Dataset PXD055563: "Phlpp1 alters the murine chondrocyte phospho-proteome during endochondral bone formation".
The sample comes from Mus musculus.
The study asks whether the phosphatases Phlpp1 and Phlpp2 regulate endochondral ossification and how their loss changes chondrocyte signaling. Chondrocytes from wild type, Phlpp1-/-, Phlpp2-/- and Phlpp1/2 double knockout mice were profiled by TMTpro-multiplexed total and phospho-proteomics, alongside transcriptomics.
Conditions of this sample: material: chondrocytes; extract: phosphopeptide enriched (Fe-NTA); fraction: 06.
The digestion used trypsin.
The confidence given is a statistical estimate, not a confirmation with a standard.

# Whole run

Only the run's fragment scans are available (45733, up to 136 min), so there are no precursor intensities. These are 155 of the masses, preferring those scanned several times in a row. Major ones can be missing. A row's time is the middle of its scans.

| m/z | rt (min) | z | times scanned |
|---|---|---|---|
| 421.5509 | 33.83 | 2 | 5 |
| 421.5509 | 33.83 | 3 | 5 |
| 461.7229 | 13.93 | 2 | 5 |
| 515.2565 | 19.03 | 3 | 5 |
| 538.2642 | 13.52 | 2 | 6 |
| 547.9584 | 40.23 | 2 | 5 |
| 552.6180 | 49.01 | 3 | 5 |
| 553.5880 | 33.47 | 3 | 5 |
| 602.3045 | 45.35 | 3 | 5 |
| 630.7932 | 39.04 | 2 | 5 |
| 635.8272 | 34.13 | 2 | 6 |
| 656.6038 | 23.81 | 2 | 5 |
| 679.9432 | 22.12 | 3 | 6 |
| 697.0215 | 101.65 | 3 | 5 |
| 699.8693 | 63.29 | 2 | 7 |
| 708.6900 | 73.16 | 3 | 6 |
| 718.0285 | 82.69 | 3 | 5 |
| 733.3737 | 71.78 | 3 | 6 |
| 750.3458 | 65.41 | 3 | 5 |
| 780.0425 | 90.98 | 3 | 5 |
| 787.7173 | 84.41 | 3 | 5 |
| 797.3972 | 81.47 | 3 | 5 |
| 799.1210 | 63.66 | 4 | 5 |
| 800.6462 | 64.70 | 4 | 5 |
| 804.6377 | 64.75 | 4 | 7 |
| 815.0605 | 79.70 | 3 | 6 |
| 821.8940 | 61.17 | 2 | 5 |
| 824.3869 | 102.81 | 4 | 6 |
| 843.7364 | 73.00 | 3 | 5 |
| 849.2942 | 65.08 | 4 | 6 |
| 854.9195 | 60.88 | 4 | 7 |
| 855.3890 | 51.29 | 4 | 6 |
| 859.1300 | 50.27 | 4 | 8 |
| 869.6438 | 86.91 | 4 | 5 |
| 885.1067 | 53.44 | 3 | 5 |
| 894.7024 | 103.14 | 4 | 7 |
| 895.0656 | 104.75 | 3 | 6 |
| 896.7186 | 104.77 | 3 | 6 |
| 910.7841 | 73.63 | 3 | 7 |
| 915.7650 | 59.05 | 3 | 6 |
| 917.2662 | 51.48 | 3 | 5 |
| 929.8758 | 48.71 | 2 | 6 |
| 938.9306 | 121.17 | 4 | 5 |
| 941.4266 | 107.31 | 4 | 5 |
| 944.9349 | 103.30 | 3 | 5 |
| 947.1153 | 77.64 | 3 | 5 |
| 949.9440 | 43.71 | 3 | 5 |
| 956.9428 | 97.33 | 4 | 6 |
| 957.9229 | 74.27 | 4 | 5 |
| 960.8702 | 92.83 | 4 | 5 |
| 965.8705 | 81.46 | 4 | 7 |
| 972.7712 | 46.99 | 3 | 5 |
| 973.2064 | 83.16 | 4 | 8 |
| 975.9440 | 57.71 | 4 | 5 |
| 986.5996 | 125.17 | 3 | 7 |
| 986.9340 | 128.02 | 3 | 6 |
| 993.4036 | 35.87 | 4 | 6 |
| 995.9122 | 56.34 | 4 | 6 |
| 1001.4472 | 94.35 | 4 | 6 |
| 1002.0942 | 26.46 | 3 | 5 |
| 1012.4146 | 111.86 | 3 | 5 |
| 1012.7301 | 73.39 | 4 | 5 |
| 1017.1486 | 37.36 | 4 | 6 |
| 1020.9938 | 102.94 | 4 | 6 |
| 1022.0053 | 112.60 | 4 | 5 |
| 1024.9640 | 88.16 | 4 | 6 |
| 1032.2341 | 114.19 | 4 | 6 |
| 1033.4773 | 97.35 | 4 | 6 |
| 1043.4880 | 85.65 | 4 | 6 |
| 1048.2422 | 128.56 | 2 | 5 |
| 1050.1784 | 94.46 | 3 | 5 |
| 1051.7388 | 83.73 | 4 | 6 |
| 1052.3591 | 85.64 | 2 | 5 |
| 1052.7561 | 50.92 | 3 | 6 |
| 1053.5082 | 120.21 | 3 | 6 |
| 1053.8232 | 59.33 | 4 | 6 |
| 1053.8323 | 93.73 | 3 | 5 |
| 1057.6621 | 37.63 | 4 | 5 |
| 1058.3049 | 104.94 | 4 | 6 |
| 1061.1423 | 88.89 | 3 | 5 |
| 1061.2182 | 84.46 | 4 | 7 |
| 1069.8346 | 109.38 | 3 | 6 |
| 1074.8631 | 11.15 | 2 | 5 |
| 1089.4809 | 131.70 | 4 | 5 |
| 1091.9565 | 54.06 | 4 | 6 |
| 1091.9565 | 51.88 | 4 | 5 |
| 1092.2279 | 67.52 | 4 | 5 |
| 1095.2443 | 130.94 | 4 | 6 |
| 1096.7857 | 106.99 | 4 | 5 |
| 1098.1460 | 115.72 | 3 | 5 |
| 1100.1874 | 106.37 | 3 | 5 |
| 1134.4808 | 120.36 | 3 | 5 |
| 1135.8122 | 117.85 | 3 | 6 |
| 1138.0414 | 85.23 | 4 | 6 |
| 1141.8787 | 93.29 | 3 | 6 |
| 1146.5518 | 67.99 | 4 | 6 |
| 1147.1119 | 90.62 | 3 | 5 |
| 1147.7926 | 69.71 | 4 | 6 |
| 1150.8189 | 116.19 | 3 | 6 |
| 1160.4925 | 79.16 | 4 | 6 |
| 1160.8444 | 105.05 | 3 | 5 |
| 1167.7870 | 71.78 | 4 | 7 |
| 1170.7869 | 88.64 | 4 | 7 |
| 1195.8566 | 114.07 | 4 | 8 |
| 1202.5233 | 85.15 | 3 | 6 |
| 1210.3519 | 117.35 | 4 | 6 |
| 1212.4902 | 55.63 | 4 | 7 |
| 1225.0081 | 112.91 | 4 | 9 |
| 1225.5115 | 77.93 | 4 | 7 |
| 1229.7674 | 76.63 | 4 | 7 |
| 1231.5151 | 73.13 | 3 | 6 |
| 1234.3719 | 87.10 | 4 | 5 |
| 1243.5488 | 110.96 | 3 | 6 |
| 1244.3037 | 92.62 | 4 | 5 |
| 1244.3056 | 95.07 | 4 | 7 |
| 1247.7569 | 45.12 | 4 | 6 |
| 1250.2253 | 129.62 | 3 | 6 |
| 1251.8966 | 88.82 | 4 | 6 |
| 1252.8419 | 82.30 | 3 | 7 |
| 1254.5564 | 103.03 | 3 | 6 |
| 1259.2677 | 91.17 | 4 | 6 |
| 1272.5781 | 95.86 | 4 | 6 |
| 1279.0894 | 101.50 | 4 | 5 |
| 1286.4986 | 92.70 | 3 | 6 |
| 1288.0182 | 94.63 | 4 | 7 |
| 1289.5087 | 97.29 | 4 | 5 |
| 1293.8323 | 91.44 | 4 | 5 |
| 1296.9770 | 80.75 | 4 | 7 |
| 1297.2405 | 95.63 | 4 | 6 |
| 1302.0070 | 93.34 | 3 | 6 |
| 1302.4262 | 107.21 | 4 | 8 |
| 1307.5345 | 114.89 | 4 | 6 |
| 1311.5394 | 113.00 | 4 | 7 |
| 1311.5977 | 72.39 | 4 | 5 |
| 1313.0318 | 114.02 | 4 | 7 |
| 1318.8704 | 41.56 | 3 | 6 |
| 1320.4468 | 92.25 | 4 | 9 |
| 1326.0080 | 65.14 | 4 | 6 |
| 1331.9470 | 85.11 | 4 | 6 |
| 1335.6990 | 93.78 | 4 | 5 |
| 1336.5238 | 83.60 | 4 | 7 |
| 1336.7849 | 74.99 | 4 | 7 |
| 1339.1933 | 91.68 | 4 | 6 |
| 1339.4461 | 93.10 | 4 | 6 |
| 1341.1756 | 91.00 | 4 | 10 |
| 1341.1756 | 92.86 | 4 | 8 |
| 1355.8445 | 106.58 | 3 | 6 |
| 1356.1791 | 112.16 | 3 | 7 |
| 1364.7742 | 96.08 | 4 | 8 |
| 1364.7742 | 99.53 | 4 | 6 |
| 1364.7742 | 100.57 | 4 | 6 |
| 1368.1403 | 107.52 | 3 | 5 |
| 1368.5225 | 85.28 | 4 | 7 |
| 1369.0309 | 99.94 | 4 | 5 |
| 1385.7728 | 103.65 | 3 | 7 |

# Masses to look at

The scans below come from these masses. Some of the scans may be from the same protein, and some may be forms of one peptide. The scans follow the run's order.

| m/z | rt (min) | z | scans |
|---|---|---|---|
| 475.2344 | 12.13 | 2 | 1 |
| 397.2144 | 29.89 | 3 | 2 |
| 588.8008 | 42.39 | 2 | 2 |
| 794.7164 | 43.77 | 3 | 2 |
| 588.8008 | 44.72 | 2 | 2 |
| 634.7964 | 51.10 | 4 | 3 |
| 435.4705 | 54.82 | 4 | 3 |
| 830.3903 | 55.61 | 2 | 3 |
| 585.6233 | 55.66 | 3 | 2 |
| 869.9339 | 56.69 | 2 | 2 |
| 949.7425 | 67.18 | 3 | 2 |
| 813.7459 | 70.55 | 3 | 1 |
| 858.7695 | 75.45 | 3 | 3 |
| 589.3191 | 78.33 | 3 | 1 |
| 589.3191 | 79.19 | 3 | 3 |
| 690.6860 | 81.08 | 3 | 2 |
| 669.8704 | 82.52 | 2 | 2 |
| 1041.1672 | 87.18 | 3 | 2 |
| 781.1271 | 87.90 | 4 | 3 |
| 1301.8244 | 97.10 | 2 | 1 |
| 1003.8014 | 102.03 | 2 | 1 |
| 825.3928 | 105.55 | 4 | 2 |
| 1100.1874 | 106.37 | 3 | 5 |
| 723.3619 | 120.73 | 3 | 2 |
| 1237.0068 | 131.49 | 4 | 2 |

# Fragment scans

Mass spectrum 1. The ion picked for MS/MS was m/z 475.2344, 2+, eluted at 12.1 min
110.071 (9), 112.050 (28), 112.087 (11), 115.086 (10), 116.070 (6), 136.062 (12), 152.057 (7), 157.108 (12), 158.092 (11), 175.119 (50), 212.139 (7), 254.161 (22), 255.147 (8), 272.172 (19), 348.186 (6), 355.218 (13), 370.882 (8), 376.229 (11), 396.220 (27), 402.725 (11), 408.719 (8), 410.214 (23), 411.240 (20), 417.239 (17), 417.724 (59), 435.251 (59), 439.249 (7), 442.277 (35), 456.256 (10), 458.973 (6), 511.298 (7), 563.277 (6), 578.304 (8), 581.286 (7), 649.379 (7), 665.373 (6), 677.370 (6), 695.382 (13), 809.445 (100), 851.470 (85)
Peak identities: y1 (175.119), y4 (442.277), y1-H2O (157.108), y1-NH3 (158.092), b4-H3PO4 (410.214), b6-H3PO4 (578.304), b7-H3PO4 (677.370), imm(R-NH3) (112.087)
Match: [Acetyl]-AS[Phospho]RAAPVR [75%]
Source protein: Lysosomal-associated transmembrane protein 5 (Laptm5, Q61168), if the peptide is right

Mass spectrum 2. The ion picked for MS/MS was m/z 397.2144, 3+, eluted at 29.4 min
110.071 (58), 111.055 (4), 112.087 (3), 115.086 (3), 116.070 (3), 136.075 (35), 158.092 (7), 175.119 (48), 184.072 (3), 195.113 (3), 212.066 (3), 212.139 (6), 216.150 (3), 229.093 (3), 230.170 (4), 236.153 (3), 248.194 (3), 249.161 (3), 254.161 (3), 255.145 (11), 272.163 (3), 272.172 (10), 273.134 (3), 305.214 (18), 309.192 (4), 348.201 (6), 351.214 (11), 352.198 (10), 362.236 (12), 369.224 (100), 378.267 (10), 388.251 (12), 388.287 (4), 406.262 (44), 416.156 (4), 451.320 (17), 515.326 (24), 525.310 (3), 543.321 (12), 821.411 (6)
Peak identities: y1 (175.119), y2 (272.172), y3 (369.224), b1 (406.262), b2 (543.321), b2(2+) (272.163), b4 (821.411), y1-NH3 (158.092), y2-H2O (254.161), y2-NH3 (255.145), y3-H2O (351.214), y3-NH3 (352.198), b2-H2O (525.310), a1 (378.267), a2 (515.326), int(PP) (195.113), int(HYD) (416.156), imm(H) (110.071), imm(R-NH3) (112.087), imm(Y) (136.075), intact tag (305.214)
Match: [TMTpro]-THYDPPR [99%]
Source protein: Heterogeneous nuclear ribonucleoprotein H (Hnrnph1, O35737) (or a close relative)

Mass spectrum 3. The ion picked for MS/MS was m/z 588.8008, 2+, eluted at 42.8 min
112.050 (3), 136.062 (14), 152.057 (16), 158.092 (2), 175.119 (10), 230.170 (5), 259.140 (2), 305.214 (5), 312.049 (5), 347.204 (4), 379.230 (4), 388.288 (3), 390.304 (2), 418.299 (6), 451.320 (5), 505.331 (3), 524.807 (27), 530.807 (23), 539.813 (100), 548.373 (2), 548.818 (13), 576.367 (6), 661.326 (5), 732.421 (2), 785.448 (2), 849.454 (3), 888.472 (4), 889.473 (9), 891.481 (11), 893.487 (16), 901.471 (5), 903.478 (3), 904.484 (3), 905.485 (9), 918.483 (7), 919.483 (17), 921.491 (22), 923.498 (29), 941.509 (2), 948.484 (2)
Peak identities: y1 (175.119), y3 (347.204), b1 (418.299), b2 (505.331), b3 (576.367), y1-NH3 (158.092), y2-NH3 (259.140), y7-H3PO4 (661.326), b5-H3PO4 (732.421), a1 (390.304), a3 (548.373), p-H3PO4(2+) (539.813), intact tag (305.214)
Match: [TMTpro]-ISASS[Phospho]ATR [55%] / [TMTpro]-ISAS[Phospho]SATR [45%]
Source protein: Paxillin (Pxn, Q8VI36)

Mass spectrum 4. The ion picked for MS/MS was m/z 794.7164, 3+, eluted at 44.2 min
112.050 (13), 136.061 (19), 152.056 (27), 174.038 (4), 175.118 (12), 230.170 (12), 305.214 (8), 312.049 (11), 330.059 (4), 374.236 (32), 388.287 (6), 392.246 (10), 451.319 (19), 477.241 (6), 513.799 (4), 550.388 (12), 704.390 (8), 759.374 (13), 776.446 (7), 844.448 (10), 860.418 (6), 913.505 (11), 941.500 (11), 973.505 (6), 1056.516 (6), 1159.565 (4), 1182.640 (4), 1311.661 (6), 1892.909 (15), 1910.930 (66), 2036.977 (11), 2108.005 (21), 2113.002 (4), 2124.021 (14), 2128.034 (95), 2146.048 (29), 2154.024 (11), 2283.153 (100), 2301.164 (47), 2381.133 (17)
Peak identities: y1 (175.118), y4 (477.241), y7 (759.374), y8 (860.418), y9 (973.505), y11 (1159.565), b1 (392.246), y18-H3PO4 (1892.909), b10-H3PO4 (1311.661), intact tag (305.214)
Match: [TMTpro]-SPPREGS[Phospho]QGELTPANSQSR [70%] / [TMTpro]-S[Phospho]PPREGSQGELTPANSQSR [20%]
Source protein: COP9 signalosome complex subunit 1 (Gps1, G3UXW9)

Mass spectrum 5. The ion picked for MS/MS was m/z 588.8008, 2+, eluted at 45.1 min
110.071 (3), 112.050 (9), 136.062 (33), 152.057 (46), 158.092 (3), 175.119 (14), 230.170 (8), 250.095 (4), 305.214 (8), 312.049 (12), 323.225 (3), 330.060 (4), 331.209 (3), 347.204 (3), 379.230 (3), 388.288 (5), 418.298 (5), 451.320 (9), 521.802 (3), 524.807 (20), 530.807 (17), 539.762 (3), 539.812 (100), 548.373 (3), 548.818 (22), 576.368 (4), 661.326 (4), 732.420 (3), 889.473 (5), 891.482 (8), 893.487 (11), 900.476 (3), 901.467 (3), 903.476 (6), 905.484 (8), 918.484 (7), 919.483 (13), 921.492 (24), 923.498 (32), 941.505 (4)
Peak identities: y1 (175.119), y3 (347.204), b1 (418.298), b3 (576.368), y1-NH3 (158.092), y7-H3PO4 (661.326), b5-H3PO4 (732.420), a3 (548.373), p-H3PO4(2+) (539.812), intact tag (305.214)
Match: [TMTpro]-ISASS[Phospho]ATR [55%] / [TMTpro]-ISAS[Phospho]SATR [40%]
Source protein: Paxillin (Pxn, Q8VI36)

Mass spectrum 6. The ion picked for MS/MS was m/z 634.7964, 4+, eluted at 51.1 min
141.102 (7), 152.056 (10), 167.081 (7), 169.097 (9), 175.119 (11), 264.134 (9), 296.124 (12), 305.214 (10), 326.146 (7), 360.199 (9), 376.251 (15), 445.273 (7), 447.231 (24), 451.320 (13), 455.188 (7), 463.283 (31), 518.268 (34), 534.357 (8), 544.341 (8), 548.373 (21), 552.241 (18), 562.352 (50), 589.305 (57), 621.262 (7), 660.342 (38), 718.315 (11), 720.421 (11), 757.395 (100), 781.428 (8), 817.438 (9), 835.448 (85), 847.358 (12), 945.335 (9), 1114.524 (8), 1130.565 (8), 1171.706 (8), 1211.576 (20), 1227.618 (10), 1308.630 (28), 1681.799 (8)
Peak identities: y1 (175.119), y3 (360.199), y4 (447.231), y5 (518.268), y6 (589.305), y7 (660.342), y8 (757.395), y12 (1114.524), y13 (1211.576), y14 (1308.630), b1 (376.251), b2 (463.283), b3 (562.352), b5 (720.421), b6 (835.448), b2-H2O (445.273), b3-H2O (544.341), b6-H2O (817.438), b9-H3PO4 (1130.565), b10-H3PO4 (1227.618), b15-H3PO4 (1681.799), a3 (534.357), int(PA-CO) (141.102), int(PA) (169.097), int(PGGN) (326.146), int(PGGNE) (455.188), int(PPGGNE) (552.241), intact tag (305.214)
Match: [TMTpro]-ASVASDPES[Phospho]PPGGNEPAAASGQR [99%]
Source protein: mRNA cap guanine-N(7) methyltransferase (Rnmt, Q9D0L8)

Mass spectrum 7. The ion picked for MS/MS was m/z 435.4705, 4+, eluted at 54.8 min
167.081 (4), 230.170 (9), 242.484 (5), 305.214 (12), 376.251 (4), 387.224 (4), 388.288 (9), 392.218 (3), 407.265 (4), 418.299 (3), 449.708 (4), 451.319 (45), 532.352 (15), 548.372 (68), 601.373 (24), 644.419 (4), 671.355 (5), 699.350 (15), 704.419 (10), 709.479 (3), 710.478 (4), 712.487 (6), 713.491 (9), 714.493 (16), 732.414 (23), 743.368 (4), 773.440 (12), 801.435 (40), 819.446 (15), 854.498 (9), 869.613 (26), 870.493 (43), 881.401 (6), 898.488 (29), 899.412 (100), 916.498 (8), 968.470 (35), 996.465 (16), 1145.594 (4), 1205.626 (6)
Peak identities: y1 (451.319), y2 (548.372), b1 (376.251), b2 (532.352), b3 (699.350), b3-H3PO4 (601.373), b4-H3PO4 (732.414), b5-H3PO4 (899.412), b6-H3PO4 (996.465), a3 (671.355), intact tag (305.214)
Match: [TMTpro]-ARS[Phospho]MS[Phospho]PPPK[TMTpro] [99%]
Source protein: Serine/arginine-rich splicing factor 6 (Srsf6, Q3TWW8)

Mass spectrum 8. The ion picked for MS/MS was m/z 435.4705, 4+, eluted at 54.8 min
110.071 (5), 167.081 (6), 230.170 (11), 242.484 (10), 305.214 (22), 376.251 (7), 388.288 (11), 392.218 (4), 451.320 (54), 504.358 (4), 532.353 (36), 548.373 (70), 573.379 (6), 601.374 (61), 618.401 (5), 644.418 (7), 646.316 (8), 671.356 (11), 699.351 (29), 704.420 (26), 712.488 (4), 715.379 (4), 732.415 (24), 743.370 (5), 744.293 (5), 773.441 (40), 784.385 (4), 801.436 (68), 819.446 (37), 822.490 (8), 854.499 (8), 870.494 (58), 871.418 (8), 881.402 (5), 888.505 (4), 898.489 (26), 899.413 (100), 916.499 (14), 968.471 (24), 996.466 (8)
The same precursor as scan 7 and at about the same time. Shared peaks include scan 7's b1, b2, b3, y1 and y2.
Peak identities: y1 (451.320), y2 (548.373), b1 (376.251), b2 (532.353), b3 (699.351), b3-H3PO4 (601.374), b4-H3PO4 (732.415), b5-H3PO4 (899.413), b6-H3PO4 (996.466), a2 (504.358), a3 (671.356), intact tag (305.214)
Match: [TMTpro]-ARS[Phospho]MS[Phospho]PPPK[TMTpro] [99%]
Source protein: Serine/arginine-rich splicing factor 6 (Srsf6, Q3TWW8)

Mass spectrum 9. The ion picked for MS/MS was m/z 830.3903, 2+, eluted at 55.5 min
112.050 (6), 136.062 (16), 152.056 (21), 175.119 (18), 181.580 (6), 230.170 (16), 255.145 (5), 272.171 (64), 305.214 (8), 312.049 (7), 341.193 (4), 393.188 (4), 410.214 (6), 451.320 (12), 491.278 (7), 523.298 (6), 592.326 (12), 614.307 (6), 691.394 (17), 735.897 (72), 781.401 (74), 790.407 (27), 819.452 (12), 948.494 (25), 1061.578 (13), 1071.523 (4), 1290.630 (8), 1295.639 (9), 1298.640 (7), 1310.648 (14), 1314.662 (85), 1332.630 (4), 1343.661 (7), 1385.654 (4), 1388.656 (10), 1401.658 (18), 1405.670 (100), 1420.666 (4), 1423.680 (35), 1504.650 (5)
Peak identities: y1 (175.119), y2 (272.171), b2 (491.278), b3 (592.326), b4 (691.394), b5 (819.452), b6 (948.494), b7 (1061.578), y2-NH3 (255.145), y3-H3PO4 (341.193), y5-H3PO4 (614.307), y9-H3PO4 (1071.523), b9-H3PO4 (1290.630), p-H3PO4(2+) (781.401), intact tag (305.214)
Match: [TMTpro]-GETVQEIC[Carbamidomethyl]S[Phospho]PR [99%]
Source protein: Nuclear pore complex protein Nup98-Nup96 (Nup98, Q6PFD9)

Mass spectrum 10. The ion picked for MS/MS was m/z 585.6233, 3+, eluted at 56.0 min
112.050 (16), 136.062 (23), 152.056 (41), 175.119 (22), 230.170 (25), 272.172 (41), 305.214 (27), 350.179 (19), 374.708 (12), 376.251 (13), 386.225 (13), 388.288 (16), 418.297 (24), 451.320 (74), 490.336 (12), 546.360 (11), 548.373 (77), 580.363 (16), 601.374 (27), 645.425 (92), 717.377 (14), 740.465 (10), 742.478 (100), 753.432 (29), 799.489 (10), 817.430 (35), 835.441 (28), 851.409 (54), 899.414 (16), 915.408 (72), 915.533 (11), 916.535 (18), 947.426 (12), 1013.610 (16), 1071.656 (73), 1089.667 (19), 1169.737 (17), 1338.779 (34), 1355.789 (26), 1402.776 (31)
Compared with scan 7, the neutral mass is about 16.00 Da heavier. Recurring here: scan 7's b1, y1 and y2.
Peak identities: y1 (451.320), y2 (548.373), y3 (645.425), y4 (742.478), b1 (376.251), b3(2+) (350.179), b3-H3PO4 (601.374), b4-H3PO4(2+) (374.708), b5-H3PO4 (915.408), intact tag (305.214)
Match: [TMTpro]-ARS[Phospho]M[Oxidation]S[Phospho]PPPK[TMTpro] [99%]
Source protein: Serine/arginine-rich splicing factor 6 (Srsf6, Q3TWW8)

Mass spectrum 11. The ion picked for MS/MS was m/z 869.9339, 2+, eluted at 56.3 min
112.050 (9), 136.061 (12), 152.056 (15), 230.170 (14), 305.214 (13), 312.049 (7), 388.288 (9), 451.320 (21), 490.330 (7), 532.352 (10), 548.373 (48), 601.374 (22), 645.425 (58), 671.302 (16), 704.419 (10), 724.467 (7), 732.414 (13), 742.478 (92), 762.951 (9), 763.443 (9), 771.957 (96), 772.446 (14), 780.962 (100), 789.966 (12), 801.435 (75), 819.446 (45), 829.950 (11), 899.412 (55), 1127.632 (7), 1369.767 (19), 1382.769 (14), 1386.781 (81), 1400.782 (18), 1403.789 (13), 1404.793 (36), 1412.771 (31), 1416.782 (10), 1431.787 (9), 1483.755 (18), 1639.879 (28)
Same neutral mass as scan 7, at another charge, but 2 min later. The peaks in common include scan 7's b2, y1 and y2.
Peak identities: y1 (451.320), y2 (548.373), y3 (645.425), y4 (742.478), b2 (532.352), y4-H2O (724.467), b3-H3PO4 (601.374), b4-H3PO4 (732.414), b5-H3PO4 (899.412), intact tag (305.214)
Match: [TMTpro]-ARS[Phospho]MS[Phospho]PPPK[TMTpro] [99%]
Source protein: Serine/arginine-rich splicing factor 6 (Srsf6, Q3TWW8)

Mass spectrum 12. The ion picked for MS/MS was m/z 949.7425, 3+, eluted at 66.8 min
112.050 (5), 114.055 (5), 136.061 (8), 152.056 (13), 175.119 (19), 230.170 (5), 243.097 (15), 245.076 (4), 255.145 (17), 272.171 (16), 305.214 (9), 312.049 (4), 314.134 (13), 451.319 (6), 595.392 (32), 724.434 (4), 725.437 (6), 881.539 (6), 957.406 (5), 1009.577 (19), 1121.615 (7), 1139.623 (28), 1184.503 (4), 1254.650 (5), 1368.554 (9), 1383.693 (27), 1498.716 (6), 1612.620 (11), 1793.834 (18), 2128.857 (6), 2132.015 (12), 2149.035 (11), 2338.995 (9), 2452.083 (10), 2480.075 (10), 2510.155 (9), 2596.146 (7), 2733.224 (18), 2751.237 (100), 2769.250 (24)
Peak identities: y1 (175.119), y2 (272.171), y5 (595.392), y6 (724.434), y8 (1009.577), b1 (114.055), b2 (243.097), b3 (314.134), b8 (957.406), y2-NH3 (255.145)
Match: [Acetyl]-AEAC[Carbamidomethyl]EPTRPS[Phospho]EDEDEEREPLLPR [85%]
Source protein: Phosphatidylinositol 4-kinase type 2-beta (Pi4k2b, Q8CBQ5)

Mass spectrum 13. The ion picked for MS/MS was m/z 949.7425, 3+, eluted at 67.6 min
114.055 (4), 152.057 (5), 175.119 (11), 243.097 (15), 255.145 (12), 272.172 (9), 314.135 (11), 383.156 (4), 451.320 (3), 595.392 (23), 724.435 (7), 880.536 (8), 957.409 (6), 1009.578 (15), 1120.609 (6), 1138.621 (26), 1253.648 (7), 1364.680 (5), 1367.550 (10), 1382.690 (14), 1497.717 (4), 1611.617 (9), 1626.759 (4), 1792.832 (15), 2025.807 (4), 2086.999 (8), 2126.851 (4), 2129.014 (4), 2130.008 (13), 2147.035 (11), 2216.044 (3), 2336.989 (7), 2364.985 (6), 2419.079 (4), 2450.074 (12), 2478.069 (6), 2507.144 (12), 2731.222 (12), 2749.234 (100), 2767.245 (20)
Same precursor as scan 12. The peaks in common include that scan's b2, b3, b8, y1, y2, y5, y6 and y8.
Peak identities: y1 (175.119), y2 (272.172), y5 (595.392), y6 (724.435), y7 (880.536), y8 (1009.578), y9 (1138.621), y10 (1253.648), y11 (1382.690), y12 (1497.717), y13 (1626.759), b1 (114.055), b2 (243.097), b3 (314.135), b8 (957.409), y2-NH3 (255.145), y9-H2O (1120.609), y11-H2O (1364.680), y15-H3PO4 (1792.832), y18-H3PO4 (2147.035), y21-H3PO4 (2507.144), b12-H3PO4 (1367.550), b14-H3PO4 (1611.617), b17-H3PO4 (2025.807), b20-H3PO4 (2364.985), b21-H3PO4 (2478.069)
Match: [Acetyl]-AEAC[Carbamidomethyl]EPTRPS[Phospho]EDEDEEREPLLPR [98%]
Source protein: Phosphatidylinositol 4-kinase type 2-beta (Pi4k2b, Q8CBQ5)

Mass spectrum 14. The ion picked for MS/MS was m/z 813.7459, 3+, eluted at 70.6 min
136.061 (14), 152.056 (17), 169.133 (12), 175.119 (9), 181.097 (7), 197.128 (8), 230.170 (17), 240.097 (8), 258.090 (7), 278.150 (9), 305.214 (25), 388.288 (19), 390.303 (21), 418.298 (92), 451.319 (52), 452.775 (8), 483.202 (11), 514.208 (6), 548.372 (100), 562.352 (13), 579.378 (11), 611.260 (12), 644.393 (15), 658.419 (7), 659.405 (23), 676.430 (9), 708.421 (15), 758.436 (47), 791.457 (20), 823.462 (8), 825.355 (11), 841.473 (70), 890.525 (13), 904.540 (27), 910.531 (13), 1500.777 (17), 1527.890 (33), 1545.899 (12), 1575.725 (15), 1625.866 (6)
Peak identities: y1 (451.319), y2 (548.372), y3 (676.430), y4 (791.457), y5 (890.525), y10 (1500.777), b1 (418.298), b3 (644.393), b4 (758.436), y3-H2O (658.419), y3-NH3 (659.405), b5-H3PO4 (841.473), a1 (390.303), int(PC[Carbamidomethyl]) (258.090), int(PPC[Carbamidomethyl]Q) (483.202), int(PC[Carbamidomethyl]QQ) (514.208), int(PPC[Carbamidomethyl]QQ) (611.260), intact tag (305.214)
Match: [TMTpro]-LPENT[Phospho]PPC[Carbamidomethyl]QQVDQPK[TMTpro] [99%]
Source protein: mRNA cap guanine-N(7) methyltransferase (Rnmt, Q9D0L8)

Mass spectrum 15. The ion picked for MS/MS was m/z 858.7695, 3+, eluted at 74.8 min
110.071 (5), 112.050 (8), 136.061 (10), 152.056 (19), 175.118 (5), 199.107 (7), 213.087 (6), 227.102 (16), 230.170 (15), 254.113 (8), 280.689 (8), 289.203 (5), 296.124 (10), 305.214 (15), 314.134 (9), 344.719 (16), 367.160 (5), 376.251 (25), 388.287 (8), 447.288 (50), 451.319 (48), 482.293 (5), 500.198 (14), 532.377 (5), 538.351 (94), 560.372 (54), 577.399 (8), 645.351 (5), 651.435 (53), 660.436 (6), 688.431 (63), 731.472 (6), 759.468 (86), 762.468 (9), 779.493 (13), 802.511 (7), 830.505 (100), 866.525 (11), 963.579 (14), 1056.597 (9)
Peak identities: y1 (451.319), y2 (538.351), y3 (651.435), y4 (779.493), y5 (866.525), y6 (963.579), y6(2+) (482.293), b1 (376.251), b2 (447.288), b3 (560.372), b4 (688.431), b5 (759.468), b6 (830.505), b8 (1056.597), y4-NH3 (762.468), a3 (532.377), a4 (660.436), a5 (731.472), a6 (802.511), int(PE-CO) (199.107), int(PE) (227.102), int(PES-H2O) (296.124), int(PES) (314.134), int(PESAD) (500.198), intact tag (305.214)
Match: [TMTpro]-AALQAAPESADDS[Phospho]PSQLSK[TMTpro] [70%] / [TMTpro]-AALQAAPES[Phospho]ADDSPSQLSK[TMTpro] [30%]
Source protein: Forkhead box protein O3 (Foxo3, Q9WVH4)

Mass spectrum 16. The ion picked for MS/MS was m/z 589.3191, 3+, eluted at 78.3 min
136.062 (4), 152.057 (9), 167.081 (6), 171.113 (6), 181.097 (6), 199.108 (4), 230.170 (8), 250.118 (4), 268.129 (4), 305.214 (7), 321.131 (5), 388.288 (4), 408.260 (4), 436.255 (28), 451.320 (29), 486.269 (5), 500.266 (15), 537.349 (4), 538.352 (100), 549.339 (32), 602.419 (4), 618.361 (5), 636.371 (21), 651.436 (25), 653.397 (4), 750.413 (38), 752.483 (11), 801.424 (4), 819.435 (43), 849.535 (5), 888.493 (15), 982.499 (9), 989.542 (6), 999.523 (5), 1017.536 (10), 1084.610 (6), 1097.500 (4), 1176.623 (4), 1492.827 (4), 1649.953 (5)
Peak identities: y1 (451.320), y2 (538.352), y3 (651.436), y4 (752.483), y5 (849.535), b1 (436.255), b2 (549.339), b3 (636.371), b4 (750.413), b3-H2O (618.361), b5-H3PO4 (819.435), b7-H3PO4 (1017.536), b7-H2O (1097.500), a1 (408.260), int(PT-CO) (171.113), int(PT-H2O) (181.097), int(PT) (199.108), intact tag (305.214)
Match: [TMTpro]-MLSNS[Phospho]PTISK[TMTpro] [99%]
Source protein: IQ domain-containing protein E (Iqce, Q6PCQ0)

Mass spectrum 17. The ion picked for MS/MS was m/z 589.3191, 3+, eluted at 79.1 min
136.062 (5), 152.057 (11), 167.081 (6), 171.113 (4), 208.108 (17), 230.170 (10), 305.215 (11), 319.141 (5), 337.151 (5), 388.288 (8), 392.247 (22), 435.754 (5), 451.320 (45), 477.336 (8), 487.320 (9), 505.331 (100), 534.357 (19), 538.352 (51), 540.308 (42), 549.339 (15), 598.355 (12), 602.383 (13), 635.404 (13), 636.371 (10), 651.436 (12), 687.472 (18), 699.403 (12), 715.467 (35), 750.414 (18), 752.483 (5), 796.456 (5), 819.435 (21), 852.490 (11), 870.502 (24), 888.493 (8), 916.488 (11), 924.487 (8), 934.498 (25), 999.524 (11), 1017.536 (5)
The same precursor as scan 16. Shared peaks include scan 16's b2, b3, b4, y1, y2, y3 and y4.
Peak identities: y1 (451.320), y2 (538.352), y3 (651.436), y4 (752.483), b2 (549.339), b3 (636.371), b4 (750.414), b5-H3PO4 (819.435), b6-H3PO4 (916.488), b7-H3PO4 (1017.536), intact tag (305.215)
Match: [TMTpro]-MLSNS[Phospho]PTISK[TMTpro] [99%]
Source protein: IQ domain-containing protein E (Iqce, Q6PCQ0)

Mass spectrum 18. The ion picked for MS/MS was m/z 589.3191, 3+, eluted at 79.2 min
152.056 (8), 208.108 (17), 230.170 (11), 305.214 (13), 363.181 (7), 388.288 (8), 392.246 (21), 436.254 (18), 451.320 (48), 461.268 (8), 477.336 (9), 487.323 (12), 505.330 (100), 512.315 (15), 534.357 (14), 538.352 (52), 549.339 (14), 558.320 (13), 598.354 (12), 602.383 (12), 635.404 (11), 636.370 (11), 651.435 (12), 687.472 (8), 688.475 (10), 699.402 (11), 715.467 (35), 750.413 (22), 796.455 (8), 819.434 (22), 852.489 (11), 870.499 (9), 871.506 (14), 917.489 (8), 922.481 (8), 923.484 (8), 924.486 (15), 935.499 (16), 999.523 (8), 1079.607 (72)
The same precursor as scan 16. Recurring here: that scan's b1, b2, b3, b4, y1, y2 and y3.
Peak identities: y1 (451.320), y2 (538.352), y3 (651.435), b1 (436.254), b2 (549.339), b3 (636.370), b4 (750.413), b5-H3PO4 (819.434), intact tag (305.214)
Match: [TMTpro]-MLSNS[Phospho]PTISK[TMTpro] [95%] / [TMTpro]-MLSNSPT[Phospho]ISK[TMTpro] [5%]
Source protein: IQ domain-containing protein E (Iqce, Q6PCQ0)

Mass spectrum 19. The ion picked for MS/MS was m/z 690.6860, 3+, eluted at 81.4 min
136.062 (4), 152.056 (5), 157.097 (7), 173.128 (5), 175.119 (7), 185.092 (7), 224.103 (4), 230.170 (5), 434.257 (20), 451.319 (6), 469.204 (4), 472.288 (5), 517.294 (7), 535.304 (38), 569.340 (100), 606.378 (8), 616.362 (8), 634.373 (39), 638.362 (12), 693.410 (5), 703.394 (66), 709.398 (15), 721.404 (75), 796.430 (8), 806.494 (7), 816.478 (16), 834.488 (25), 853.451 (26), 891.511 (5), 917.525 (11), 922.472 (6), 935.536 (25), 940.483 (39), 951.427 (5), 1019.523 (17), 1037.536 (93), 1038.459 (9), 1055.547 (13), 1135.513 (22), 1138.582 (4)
Peak identities: y1 (175.119), y4 (472.288), y5 (569.340), y9 (951.427), y10 (1038.459), y11 (1135.513), b1 (434.257), b2 (535.304), b3 (634.373), b4 (721.404), b5 (834.488), b6 (935.536), y6-H3PO4 (638.362), y7-H3PO4 (709.398), y8-H3PO4 (796.430), y9-H3PO4 (853.451), y10-H3PO4 (940.483), y11-H3PO4 (1037.536), y12-H3PO4 (1138.582), b2-H2O (517.294), b3-H2O (616.362), b4-H2O (703.394), b5-H2O (816.478), b6-H2O (917.525), a3 (606.378), a4 (693.410), a5 (806.494), int(PS-CO) (157.097), int(PS) (185.092)
Match: [TMTpro]-ETVSLTPSGSAS[Phospho]PPSLR [98%]
Source protein: IQ domain-containing protein E (Iqce, Q6PCQ0)

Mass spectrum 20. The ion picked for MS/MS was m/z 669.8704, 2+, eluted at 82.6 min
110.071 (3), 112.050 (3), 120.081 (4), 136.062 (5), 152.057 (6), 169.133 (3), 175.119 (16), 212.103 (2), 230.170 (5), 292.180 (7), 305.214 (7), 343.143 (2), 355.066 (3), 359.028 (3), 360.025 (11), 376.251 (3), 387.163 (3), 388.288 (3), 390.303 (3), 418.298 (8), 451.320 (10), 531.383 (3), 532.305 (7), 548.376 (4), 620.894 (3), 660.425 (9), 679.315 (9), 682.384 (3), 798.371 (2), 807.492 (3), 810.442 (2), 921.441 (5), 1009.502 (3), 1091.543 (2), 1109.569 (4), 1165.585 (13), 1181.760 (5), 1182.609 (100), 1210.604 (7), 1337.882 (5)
Peak identities: y1 (175.119), y5 (679.315), y7 (921.441), b1 (418.298), b2 (531.383), b3 (660.425), b4 (807.492), y3-NH3 (387.163), a1 (390.303), imm(F) (120.081), intact tag (305.214)
Match: [TMTpro]-LLEFQNDR [99%]
Source protein: Ferritin light chain 1 (Ftl1, P29391)

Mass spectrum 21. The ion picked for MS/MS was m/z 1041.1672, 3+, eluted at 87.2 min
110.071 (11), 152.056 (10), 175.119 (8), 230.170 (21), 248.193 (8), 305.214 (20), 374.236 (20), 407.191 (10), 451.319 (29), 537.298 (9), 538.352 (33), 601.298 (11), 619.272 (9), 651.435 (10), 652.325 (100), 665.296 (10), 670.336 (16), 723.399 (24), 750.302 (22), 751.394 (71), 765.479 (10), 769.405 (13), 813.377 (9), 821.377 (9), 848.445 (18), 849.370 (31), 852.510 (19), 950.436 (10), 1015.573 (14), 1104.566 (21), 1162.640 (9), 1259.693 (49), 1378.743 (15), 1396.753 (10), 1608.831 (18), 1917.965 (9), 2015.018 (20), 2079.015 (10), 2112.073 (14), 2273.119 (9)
Peak identities: y1 (451.319), y2 (538.352), y3 (651.435), y4 (765.479), y5 (852.510), y6 (1015.573), y7 (1162.640), y8 (1259.693), y9 (1396.753), y11 (1608.831), y15 (2079.015), y17 (2273.119), b3 (750.302), b4 (849.370), y4-H2O(2+) (374.236), y9-H2O (1378.743), y14-CH4SO (1917.965), y15-CH4SO (2015.018), y16-CH4SO (2112.073), b2-H3PO4 (537.298), b3-H3PO4 (652.325), b4-H3PO4 (751.394), b5-H3PO4 (848.445), a4 (821.377), int(PPPPM[Oxidation]E) (665.296), imm(H) (110.071), intact tag (305.214)
Match: [TMTpro]-S[Phospho]YDVPPPPM[Oxidation]EPDHPFYSNISK[TMTpro] [99%]
Source protein: Phosphoglycerate mutase 1 (Pgam1, Q9DBJ1)

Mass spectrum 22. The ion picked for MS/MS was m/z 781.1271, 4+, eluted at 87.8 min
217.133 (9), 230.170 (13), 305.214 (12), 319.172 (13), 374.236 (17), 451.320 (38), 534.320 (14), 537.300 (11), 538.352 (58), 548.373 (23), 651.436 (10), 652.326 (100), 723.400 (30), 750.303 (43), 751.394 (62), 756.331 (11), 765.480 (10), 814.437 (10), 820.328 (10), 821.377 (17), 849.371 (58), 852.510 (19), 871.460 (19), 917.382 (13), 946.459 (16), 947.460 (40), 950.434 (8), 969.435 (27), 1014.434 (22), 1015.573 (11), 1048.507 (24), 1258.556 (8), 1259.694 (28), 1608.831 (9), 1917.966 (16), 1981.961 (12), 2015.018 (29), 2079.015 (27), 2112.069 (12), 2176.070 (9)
The same neutral mass as scan 21, at another charge. Recurring here: scan 21's y2, y3, y4, y5, y6, y8, y11 and y15.
Peak identities: y1 (451.320), y2 (538.352), y3 (651.436), y4 (765.480), y5 (852.510), y6 (1015.573), y8 (1259.694), y11 (1608.831), y14 (1981.961), y15 (2079.015), y16 (2176.070), b3 (750.303), b4 (849.371), y4-H2O(2+) (374.236), y14-CH4SO (1917.966), y15-CH4SO (2015.018), y16-CH4SO (2112.069), b2-H3PO4 (537.300), b3-H3PO4 (652.326), b4-H3PO4 (751.394), a4 (821.377), intact tag (305.214)
Match: [TMTpro]-S[Phospho]YDVPPPPM[Oxidation]EPDHPFYSNISK[TMTpro] [99%]
Source protein: Phosphoglycerate mutase 1 (Pgam1, Q9DBJ1)

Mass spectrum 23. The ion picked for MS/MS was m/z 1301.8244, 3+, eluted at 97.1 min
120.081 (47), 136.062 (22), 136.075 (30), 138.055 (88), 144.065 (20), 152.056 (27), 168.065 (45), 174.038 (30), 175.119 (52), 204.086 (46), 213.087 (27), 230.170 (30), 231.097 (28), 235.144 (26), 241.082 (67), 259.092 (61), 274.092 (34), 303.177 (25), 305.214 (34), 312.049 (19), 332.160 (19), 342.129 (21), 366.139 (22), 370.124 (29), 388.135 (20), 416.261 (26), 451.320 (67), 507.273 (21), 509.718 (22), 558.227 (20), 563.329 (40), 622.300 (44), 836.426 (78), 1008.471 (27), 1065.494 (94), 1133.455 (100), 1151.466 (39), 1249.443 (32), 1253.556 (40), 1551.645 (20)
Peak identities: y1 (175.119), y2 (303.177), y3 (416.261), y4 (563.329), y7 (836.426), y9 (1008.471), y10 (1065.494), y12 (1253.556), b2 (507.273), b3 (622.300), b8 (1249.443), y16-H3PO4 (1551.645), b8-H3PO4 (1151.466), imm(F) (120.081), intact tag (305.214)
Match: [TMTpro]-SDDTS[Phospho]DEDFVEEAGEEDGGS[Phospho]DGMGGDGSEFLQR [65%] / [TMTpro]-SDDT[Phospho]SDEDFVEEAGEEDGGS[Phospho]DGMGGDGSEFLQR [25%]
Source protein: Protein HEXIM1 (Hexim1, Q8R409)

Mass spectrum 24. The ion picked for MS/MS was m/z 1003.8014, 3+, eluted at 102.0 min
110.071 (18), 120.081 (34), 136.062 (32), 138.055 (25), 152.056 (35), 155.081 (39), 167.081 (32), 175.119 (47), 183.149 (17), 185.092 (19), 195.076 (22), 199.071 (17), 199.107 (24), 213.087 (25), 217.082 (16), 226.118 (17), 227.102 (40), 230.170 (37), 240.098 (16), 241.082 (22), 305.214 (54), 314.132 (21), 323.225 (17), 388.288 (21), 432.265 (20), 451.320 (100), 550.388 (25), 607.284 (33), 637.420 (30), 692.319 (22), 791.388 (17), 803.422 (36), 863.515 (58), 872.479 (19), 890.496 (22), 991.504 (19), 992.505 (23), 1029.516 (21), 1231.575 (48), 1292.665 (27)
Peak identities: y1 (175.119), y6 (692.319), y7 (791.388), y9 (991.504), y12 (1292.665), b5-H3PO4 (803.422), b7-H3PO4 (1029.516), b9-H3PO4 (1231.575), int(PES) (314.132), intact tag (305.214), y9 M+1 (992.505)
Match: [TMTpro]-DNSIS[Phospho]PESDVDTASTISLVTGETER picked at isotope +2 [75%] / [TMTpro]-DNS[Phospho]ISPESDVDTASTISLVTGETER picked at isotope +2 [15%]
Source protein: Centrosomal protein of 170 kDa (Cep170, Q6A065)

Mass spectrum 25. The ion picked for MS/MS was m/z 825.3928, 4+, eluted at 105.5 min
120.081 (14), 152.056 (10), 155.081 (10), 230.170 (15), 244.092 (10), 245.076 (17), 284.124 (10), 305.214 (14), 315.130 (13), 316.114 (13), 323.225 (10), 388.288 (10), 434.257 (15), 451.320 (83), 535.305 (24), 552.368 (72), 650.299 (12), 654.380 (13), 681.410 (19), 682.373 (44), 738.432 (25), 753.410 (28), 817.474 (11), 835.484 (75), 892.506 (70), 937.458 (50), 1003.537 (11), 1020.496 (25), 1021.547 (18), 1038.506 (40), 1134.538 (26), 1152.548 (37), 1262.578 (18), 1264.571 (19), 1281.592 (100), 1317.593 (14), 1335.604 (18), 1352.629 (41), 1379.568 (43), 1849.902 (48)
Peak identities: y1 (451.320), y2 (552.368), y3 (681.410), y4 (738.432), y5 (835.484), y6 (892.506), y7 (1021.547), b1 (434.257), b2 (535.305), b3 (682.373), b4 (753.410), b9 (1379.568), y5-H2O (817.474), y7-H2O (1003.537), y21-H2O(2+) (1264.571), b6-H3PO4 (937.458), b7-H3PO4 (1038.506), b8-H3PO4 (1152.548), b9-H3PO4 (1281.592), b10-H3PO4 (1352.629), a3 (654.380), int(GP) (155.081), int(NE) (244.092), int(DE) (245.076), int(EGP) (284.124), int(NEA) (315.130), int(DEA) (316.114), imm(F) (120.081), intact tag (305.214)
Match: [TMTpro]-ETFAS[Phospho]DTNEALASLDEAQEGPGETK[TMTpro] [90%] / [TMTpro]-ETFASDT[Phospho]NEALASLDEAQEGPGETK[TMTpro] [5%]
Source protein: Phosphorylated adapter RNA export protein (Phax, Q9JJT9)

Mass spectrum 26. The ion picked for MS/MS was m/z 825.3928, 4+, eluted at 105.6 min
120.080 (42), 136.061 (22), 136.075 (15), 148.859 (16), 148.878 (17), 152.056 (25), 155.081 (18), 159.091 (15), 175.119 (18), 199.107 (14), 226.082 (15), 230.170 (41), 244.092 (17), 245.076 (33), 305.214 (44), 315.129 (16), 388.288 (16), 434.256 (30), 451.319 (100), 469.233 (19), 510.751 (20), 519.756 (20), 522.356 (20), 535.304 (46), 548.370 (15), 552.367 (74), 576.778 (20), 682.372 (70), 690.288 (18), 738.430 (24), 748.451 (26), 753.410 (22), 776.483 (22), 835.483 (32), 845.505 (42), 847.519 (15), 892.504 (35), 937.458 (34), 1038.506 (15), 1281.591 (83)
Same precursor as scan 25 and at about the same time. Recurring here: scan 25's b2, b3, b4, y1, y2, y4, y5 and y6.
Peak identities: y1 (451.319), y2 (552.367), y4 (738.430), y5 (835.483), y6 (892.504), b1 (434.256), b2 (535.304), b3 (682.372), b4 (753.410), b6-H3PO4 (937.458), b7-H3PO4 (1038.506), b9-H3PO4 (1281.591), int(GP) (155.081), int(NE-H2O) (226.082), int(NE) (244.092), int(DE) (245.076), int(NEA) (315.129), imm(F) (120.080), intact tag (305.214)
Match: [TMTpro]-ETFAS[Phospho]DTNEALASLDEAQEGPGETK[TMTpro] [95%]
Source protein: Phosphorylated adapter RNA export protein (Phax, Q9JJT9)

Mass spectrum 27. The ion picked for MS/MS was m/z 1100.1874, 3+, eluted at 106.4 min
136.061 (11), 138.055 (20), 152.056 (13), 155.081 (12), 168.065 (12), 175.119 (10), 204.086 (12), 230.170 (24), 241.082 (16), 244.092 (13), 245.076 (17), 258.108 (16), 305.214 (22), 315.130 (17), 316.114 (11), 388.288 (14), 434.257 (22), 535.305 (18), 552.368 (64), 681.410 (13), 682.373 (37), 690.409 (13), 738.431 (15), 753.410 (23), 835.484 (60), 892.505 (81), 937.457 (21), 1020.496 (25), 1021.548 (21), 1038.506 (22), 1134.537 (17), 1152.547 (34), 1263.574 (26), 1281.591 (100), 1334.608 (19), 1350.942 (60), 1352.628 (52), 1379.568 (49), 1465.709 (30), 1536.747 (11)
The same neutral mass as scan 25, in a different charge state. The peaks in common include that scan's b4, b9, y2, y3, y4, y5, y6 and y7.
Peak identities: y2 (552.368), y3 (681.410), y4 (738.431), y5 (835.484), y6 (892.505), y7 (1021.548), b1 (434.257), b2 (535.305), b3 (682.373), b4 (753.410), b9 (1379.568), b6-H3PO4 (937.457), b7-H3PO4 (1038.506), b8-H3PO4 (1152.547), b9-H3PO4 (1281.591), b10-H3PO4 (1352.628), b11-H3PO4 (1465.709), b12-H3PO4 (1536.747), int(GP) (155.081), int(NE) (244.092), int(DE) (245.076), int(QE) (258.108), int(NEA) (315.130), int(DEA) (316.114), intact tag (305.214)
Match: [TMTpro]-ETFAS[Phospho]DTNEALASLDEAQEGPGETK[TMTpro] [85%] / [TMTpro]-ETFASDT[Phospho]NEALASLDEAQEGPGETK[TMTpro] [15%]
Source protein: Phosphorylated adapter RNA export protein (Phax, Q9JJT9)

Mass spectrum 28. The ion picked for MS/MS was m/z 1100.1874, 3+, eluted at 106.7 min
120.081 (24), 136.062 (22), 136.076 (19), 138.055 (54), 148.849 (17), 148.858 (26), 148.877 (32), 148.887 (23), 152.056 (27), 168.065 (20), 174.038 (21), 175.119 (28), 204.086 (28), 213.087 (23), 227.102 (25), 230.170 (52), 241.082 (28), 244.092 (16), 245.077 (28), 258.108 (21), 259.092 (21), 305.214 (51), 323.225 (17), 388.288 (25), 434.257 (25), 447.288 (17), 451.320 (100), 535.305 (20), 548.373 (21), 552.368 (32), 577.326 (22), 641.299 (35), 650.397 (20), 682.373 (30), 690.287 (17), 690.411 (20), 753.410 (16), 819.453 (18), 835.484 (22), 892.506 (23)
Same precursor as scan 27 and at about the same time. The peaks in common include scan 27's b1, b2, b3, b4, y2, y5 and y6.
Peak identities: y1 (451.320), y2 (552.368), y5 (835.484), y6 (892.506), b1 (434.257), b2 (535.305), b3 (682.373), b4 (753.410), imm(F) (120.081), intact tag (305.214)
Match: [TMTpro]-ETFAS[Phospho]DTNEALASLDEAQEGPGETK[TMTpro] [70%] / [TMTpro]-ETFASDT[Phospho]NEALASLDEAQEGPGETK[TMTpro] [20%]
Source protein: Phosphorylated adapter RNA export protein (Phax, Q9JJT9)

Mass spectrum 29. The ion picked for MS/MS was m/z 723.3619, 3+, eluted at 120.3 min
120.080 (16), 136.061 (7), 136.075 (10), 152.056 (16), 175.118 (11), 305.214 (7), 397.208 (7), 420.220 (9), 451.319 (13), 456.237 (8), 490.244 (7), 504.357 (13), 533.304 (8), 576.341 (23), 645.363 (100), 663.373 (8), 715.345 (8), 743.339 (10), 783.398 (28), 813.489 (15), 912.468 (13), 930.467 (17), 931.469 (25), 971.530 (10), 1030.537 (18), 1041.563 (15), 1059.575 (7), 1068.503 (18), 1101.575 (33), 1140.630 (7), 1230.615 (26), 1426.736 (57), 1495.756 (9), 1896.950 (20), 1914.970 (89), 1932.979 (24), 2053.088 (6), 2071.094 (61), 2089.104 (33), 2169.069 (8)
Peak identities: y1 (175.118), y4 (420.220), y5 (533.304), y7 (783.398), y8 (930.467), b2 (576.341), b3 (743.339), b6 (1068.503), b3-H3PO4 (645.363), b7-H3PO4 (1041.563), b8-H3PO4 (1140.630), a3 (715.345), int(PVEA) (397.208), imm(F) (120.080), imm(Y) (136.075), intact tag (305.214)
Match: [TMTpro]-RDS[Phospho]PVEAVFSYLTGSR [99%]
Source protein: Nuclear pore complex protein Nup98-Nup96 (Nup98, Q6PFD9)

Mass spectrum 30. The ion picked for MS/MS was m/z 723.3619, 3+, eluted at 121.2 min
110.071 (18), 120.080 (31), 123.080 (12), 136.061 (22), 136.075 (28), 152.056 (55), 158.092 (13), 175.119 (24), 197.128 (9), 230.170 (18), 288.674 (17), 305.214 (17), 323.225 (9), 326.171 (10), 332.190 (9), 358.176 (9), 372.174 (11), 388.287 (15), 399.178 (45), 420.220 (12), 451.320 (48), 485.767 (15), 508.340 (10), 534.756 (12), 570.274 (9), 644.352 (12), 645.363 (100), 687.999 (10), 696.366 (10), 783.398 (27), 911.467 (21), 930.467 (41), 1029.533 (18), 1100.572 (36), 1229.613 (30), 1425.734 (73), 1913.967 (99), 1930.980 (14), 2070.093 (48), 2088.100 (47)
The same precursor as scan 29. Shared peaks include that scan's y1, y4, y7 and y8.
Peak identities: y1 (175.119), y4 (420.220), y6 (696.366), y7 (783.398), y8 (930.467), y9 (1029.533), y10 (1100.572), y11 (1229.613), y13 (1425.734), b2(2+) (288.674), b3(2+) (372.174), b6(2+) (534.756), b7(2+) (570.274), y1-NH3 (158.092), b3-H3PO4 (645.363), b6-H3PO4(2+) (485.767), b9-H3PO4(2+) (644.352), int(PV) (197.128), int(PVE) (326.171), imm(F) (120.080), imm(Y) (136.075), intact tag (305.214)
Match: [TMTpro]-RDS[Phospho]PVEAVFSYLTGSR [99%]
Source protein: Nuclear pore complex protein Nup98-Nup96 (Nup98, Q6PFD9)

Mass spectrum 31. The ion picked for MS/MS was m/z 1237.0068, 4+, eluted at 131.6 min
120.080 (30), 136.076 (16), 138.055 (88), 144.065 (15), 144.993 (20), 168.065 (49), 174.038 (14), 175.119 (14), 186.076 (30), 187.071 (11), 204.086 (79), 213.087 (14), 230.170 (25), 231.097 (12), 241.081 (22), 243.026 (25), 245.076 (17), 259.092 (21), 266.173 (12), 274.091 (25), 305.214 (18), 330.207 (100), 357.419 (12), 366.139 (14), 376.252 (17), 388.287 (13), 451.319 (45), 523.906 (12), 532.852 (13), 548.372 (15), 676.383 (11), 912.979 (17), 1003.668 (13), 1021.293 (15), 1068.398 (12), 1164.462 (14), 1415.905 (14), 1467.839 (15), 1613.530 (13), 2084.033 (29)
Peak identities: -
Match: no reliable match

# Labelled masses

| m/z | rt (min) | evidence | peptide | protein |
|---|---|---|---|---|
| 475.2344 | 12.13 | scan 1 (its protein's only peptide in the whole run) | [Acetyl]-AS[Phospho]RAAPVR (uncertain) | Laptm5, if the peptide is right (rests on one peptide) |
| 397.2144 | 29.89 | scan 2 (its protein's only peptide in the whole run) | [TMTpro]-THYDPPR | Hnrnph1 (or a close relative) (rests on one peptide) |
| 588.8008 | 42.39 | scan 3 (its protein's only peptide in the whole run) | [TMTpro]-ISASS[Phospho]ATR (site uncertain) | Pxn (rests on one peptide) |
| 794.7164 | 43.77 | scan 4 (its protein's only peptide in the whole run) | [TMTpro]-SPPREGS[Phospho]QGELTPANSQSR (site uncertain) | Gps1 (rests on one peptide) |
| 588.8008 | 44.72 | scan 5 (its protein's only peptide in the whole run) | [TMTpro]-ISASS[Phospho]ATR (site uncertain) | Pxn (rests on one peptide) |
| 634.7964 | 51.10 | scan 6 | [TMTpro]-ASVASDPES[Phospho]PPGGNEPAAASGQR | Rnmt |
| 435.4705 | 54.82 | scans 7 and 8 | [TMTpro]-ARS[Phospho]MS[Phospho]PPPK[TMTpro] | Srsf6 |
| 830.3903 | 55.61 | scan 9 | [TMTpro]-GETVQEIC[Carbamidomethyl]S[Phospho]PR | Nup98 |
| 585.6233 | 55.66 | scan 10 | [TMTpro]-ARS[Phospho]M[Oxidation]S[Phospho]PPPK[TMTpro] | Srsf6 |
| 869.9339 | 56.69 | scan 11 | [TMTpro]-ARS[Phospho]MS[Phospho]PPPK[TMTpro] | Srsf6 |
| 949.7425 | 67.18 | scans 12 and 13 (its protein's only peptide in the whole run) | [Acetyl]-AEAC[Carbamidomethyl]EPTRPS[Phospho]EDEDEEREPLLPR | Pi4k2b (rests on one peptide) |
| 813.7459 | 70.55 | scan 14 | [TMTpro]-LPENT[Phospho]PPC[Carbamidomethyl]QQVDQPK[TMTpro] | Rnmt |
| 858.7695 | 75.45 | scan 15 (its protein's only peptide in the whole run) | [TMTpro]-AALQAAPESADDS[Phospho]PSQLSK[TMTpro] (site uncertain) | Foxo3 (rests on one peptide) |
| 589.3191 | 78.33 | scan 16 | [TMTpro]-MLSNS[Phospho]PTISK[TMTpro] | Iqce |
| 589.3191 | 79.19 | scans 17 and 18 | [TMTpro]-MLSNS[Phospho]PTISK[TMTpro] | Iqce |
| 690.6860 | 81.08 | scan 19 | [TMTpro]-ETVSLTPSGSAS[Phospho]PPSLR | Iqce |
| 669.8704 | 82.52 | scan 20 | [TMTpro]-LLEFQNDR | Ftl1 |
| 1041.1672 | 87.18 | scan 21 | [TMTpro]-S[Phospho]YDVPPPPM[Oxidation]EPDHPFYSNISK[TMTpro] | Pgam1 |
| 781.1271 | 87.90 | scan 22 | [TMTpro]-S[Phospho]YDVPPPPM[Oxidation]EPDHPFYSNISK[TMTpro] | Pgam1 |
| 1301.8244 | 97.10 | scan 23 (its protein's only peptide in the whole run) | [TMTpro]-SDDTS[Phospho]DEDFVEEAGEEDGGS[Phospho]DGMGGDGSEFLQR (site uncertain) | Hexim1 (rests on one peptide) |
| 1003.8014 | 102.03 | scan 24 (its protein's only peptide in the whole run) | [TMTpro]-DNSIS[Phospho]PESDVDTASTISLVTGETER picked at isotope +2 (site uncertain) | Cep170 (rests on one peptide) |
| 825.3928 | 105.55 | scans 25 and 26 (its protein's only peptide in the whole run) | [TMTpro]-ETFAS[Phospho]DTNEALASLDEAQEGPGETK[TMTpro] | Phax (rests on one peptide) |
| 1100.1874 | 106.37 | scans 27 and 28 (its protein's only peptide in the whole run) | [TMTpro]-ETFAS[Phospho]DTNEALASLDEAQEGPGETK[TMTpro] (site uncertain) | Phax (rests on one peptide) |
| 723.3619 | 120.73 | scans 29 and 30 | [TMTpro]-RDS[Phospho]PVEAVFSYLTGSR | Nup98 |
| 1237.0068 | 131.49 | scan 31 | unknown | - |

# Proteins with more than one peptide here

- Scans 6 and 14: 2 peptides of mRNA cap guanine-N(7) methyltransferase (Rnmt, Q9D0L8). These scans cover residues 7-44 of its 465 residues.
- Scans 9, 29 and 30: 2 peptides of Nuclear pore complex protein Nup98-Nup96 (Nup98, Q6PFD9). These scans cover residues 1019-1029 and 1326-1341 of its 1816 residues.
- Scans 16, 17, 18 and 19: 2 peptides of IQ domain-containing protein E (Iqce, Q6PCQ0). These scans cover residues 318-327 and 650-666 of its 778 residues.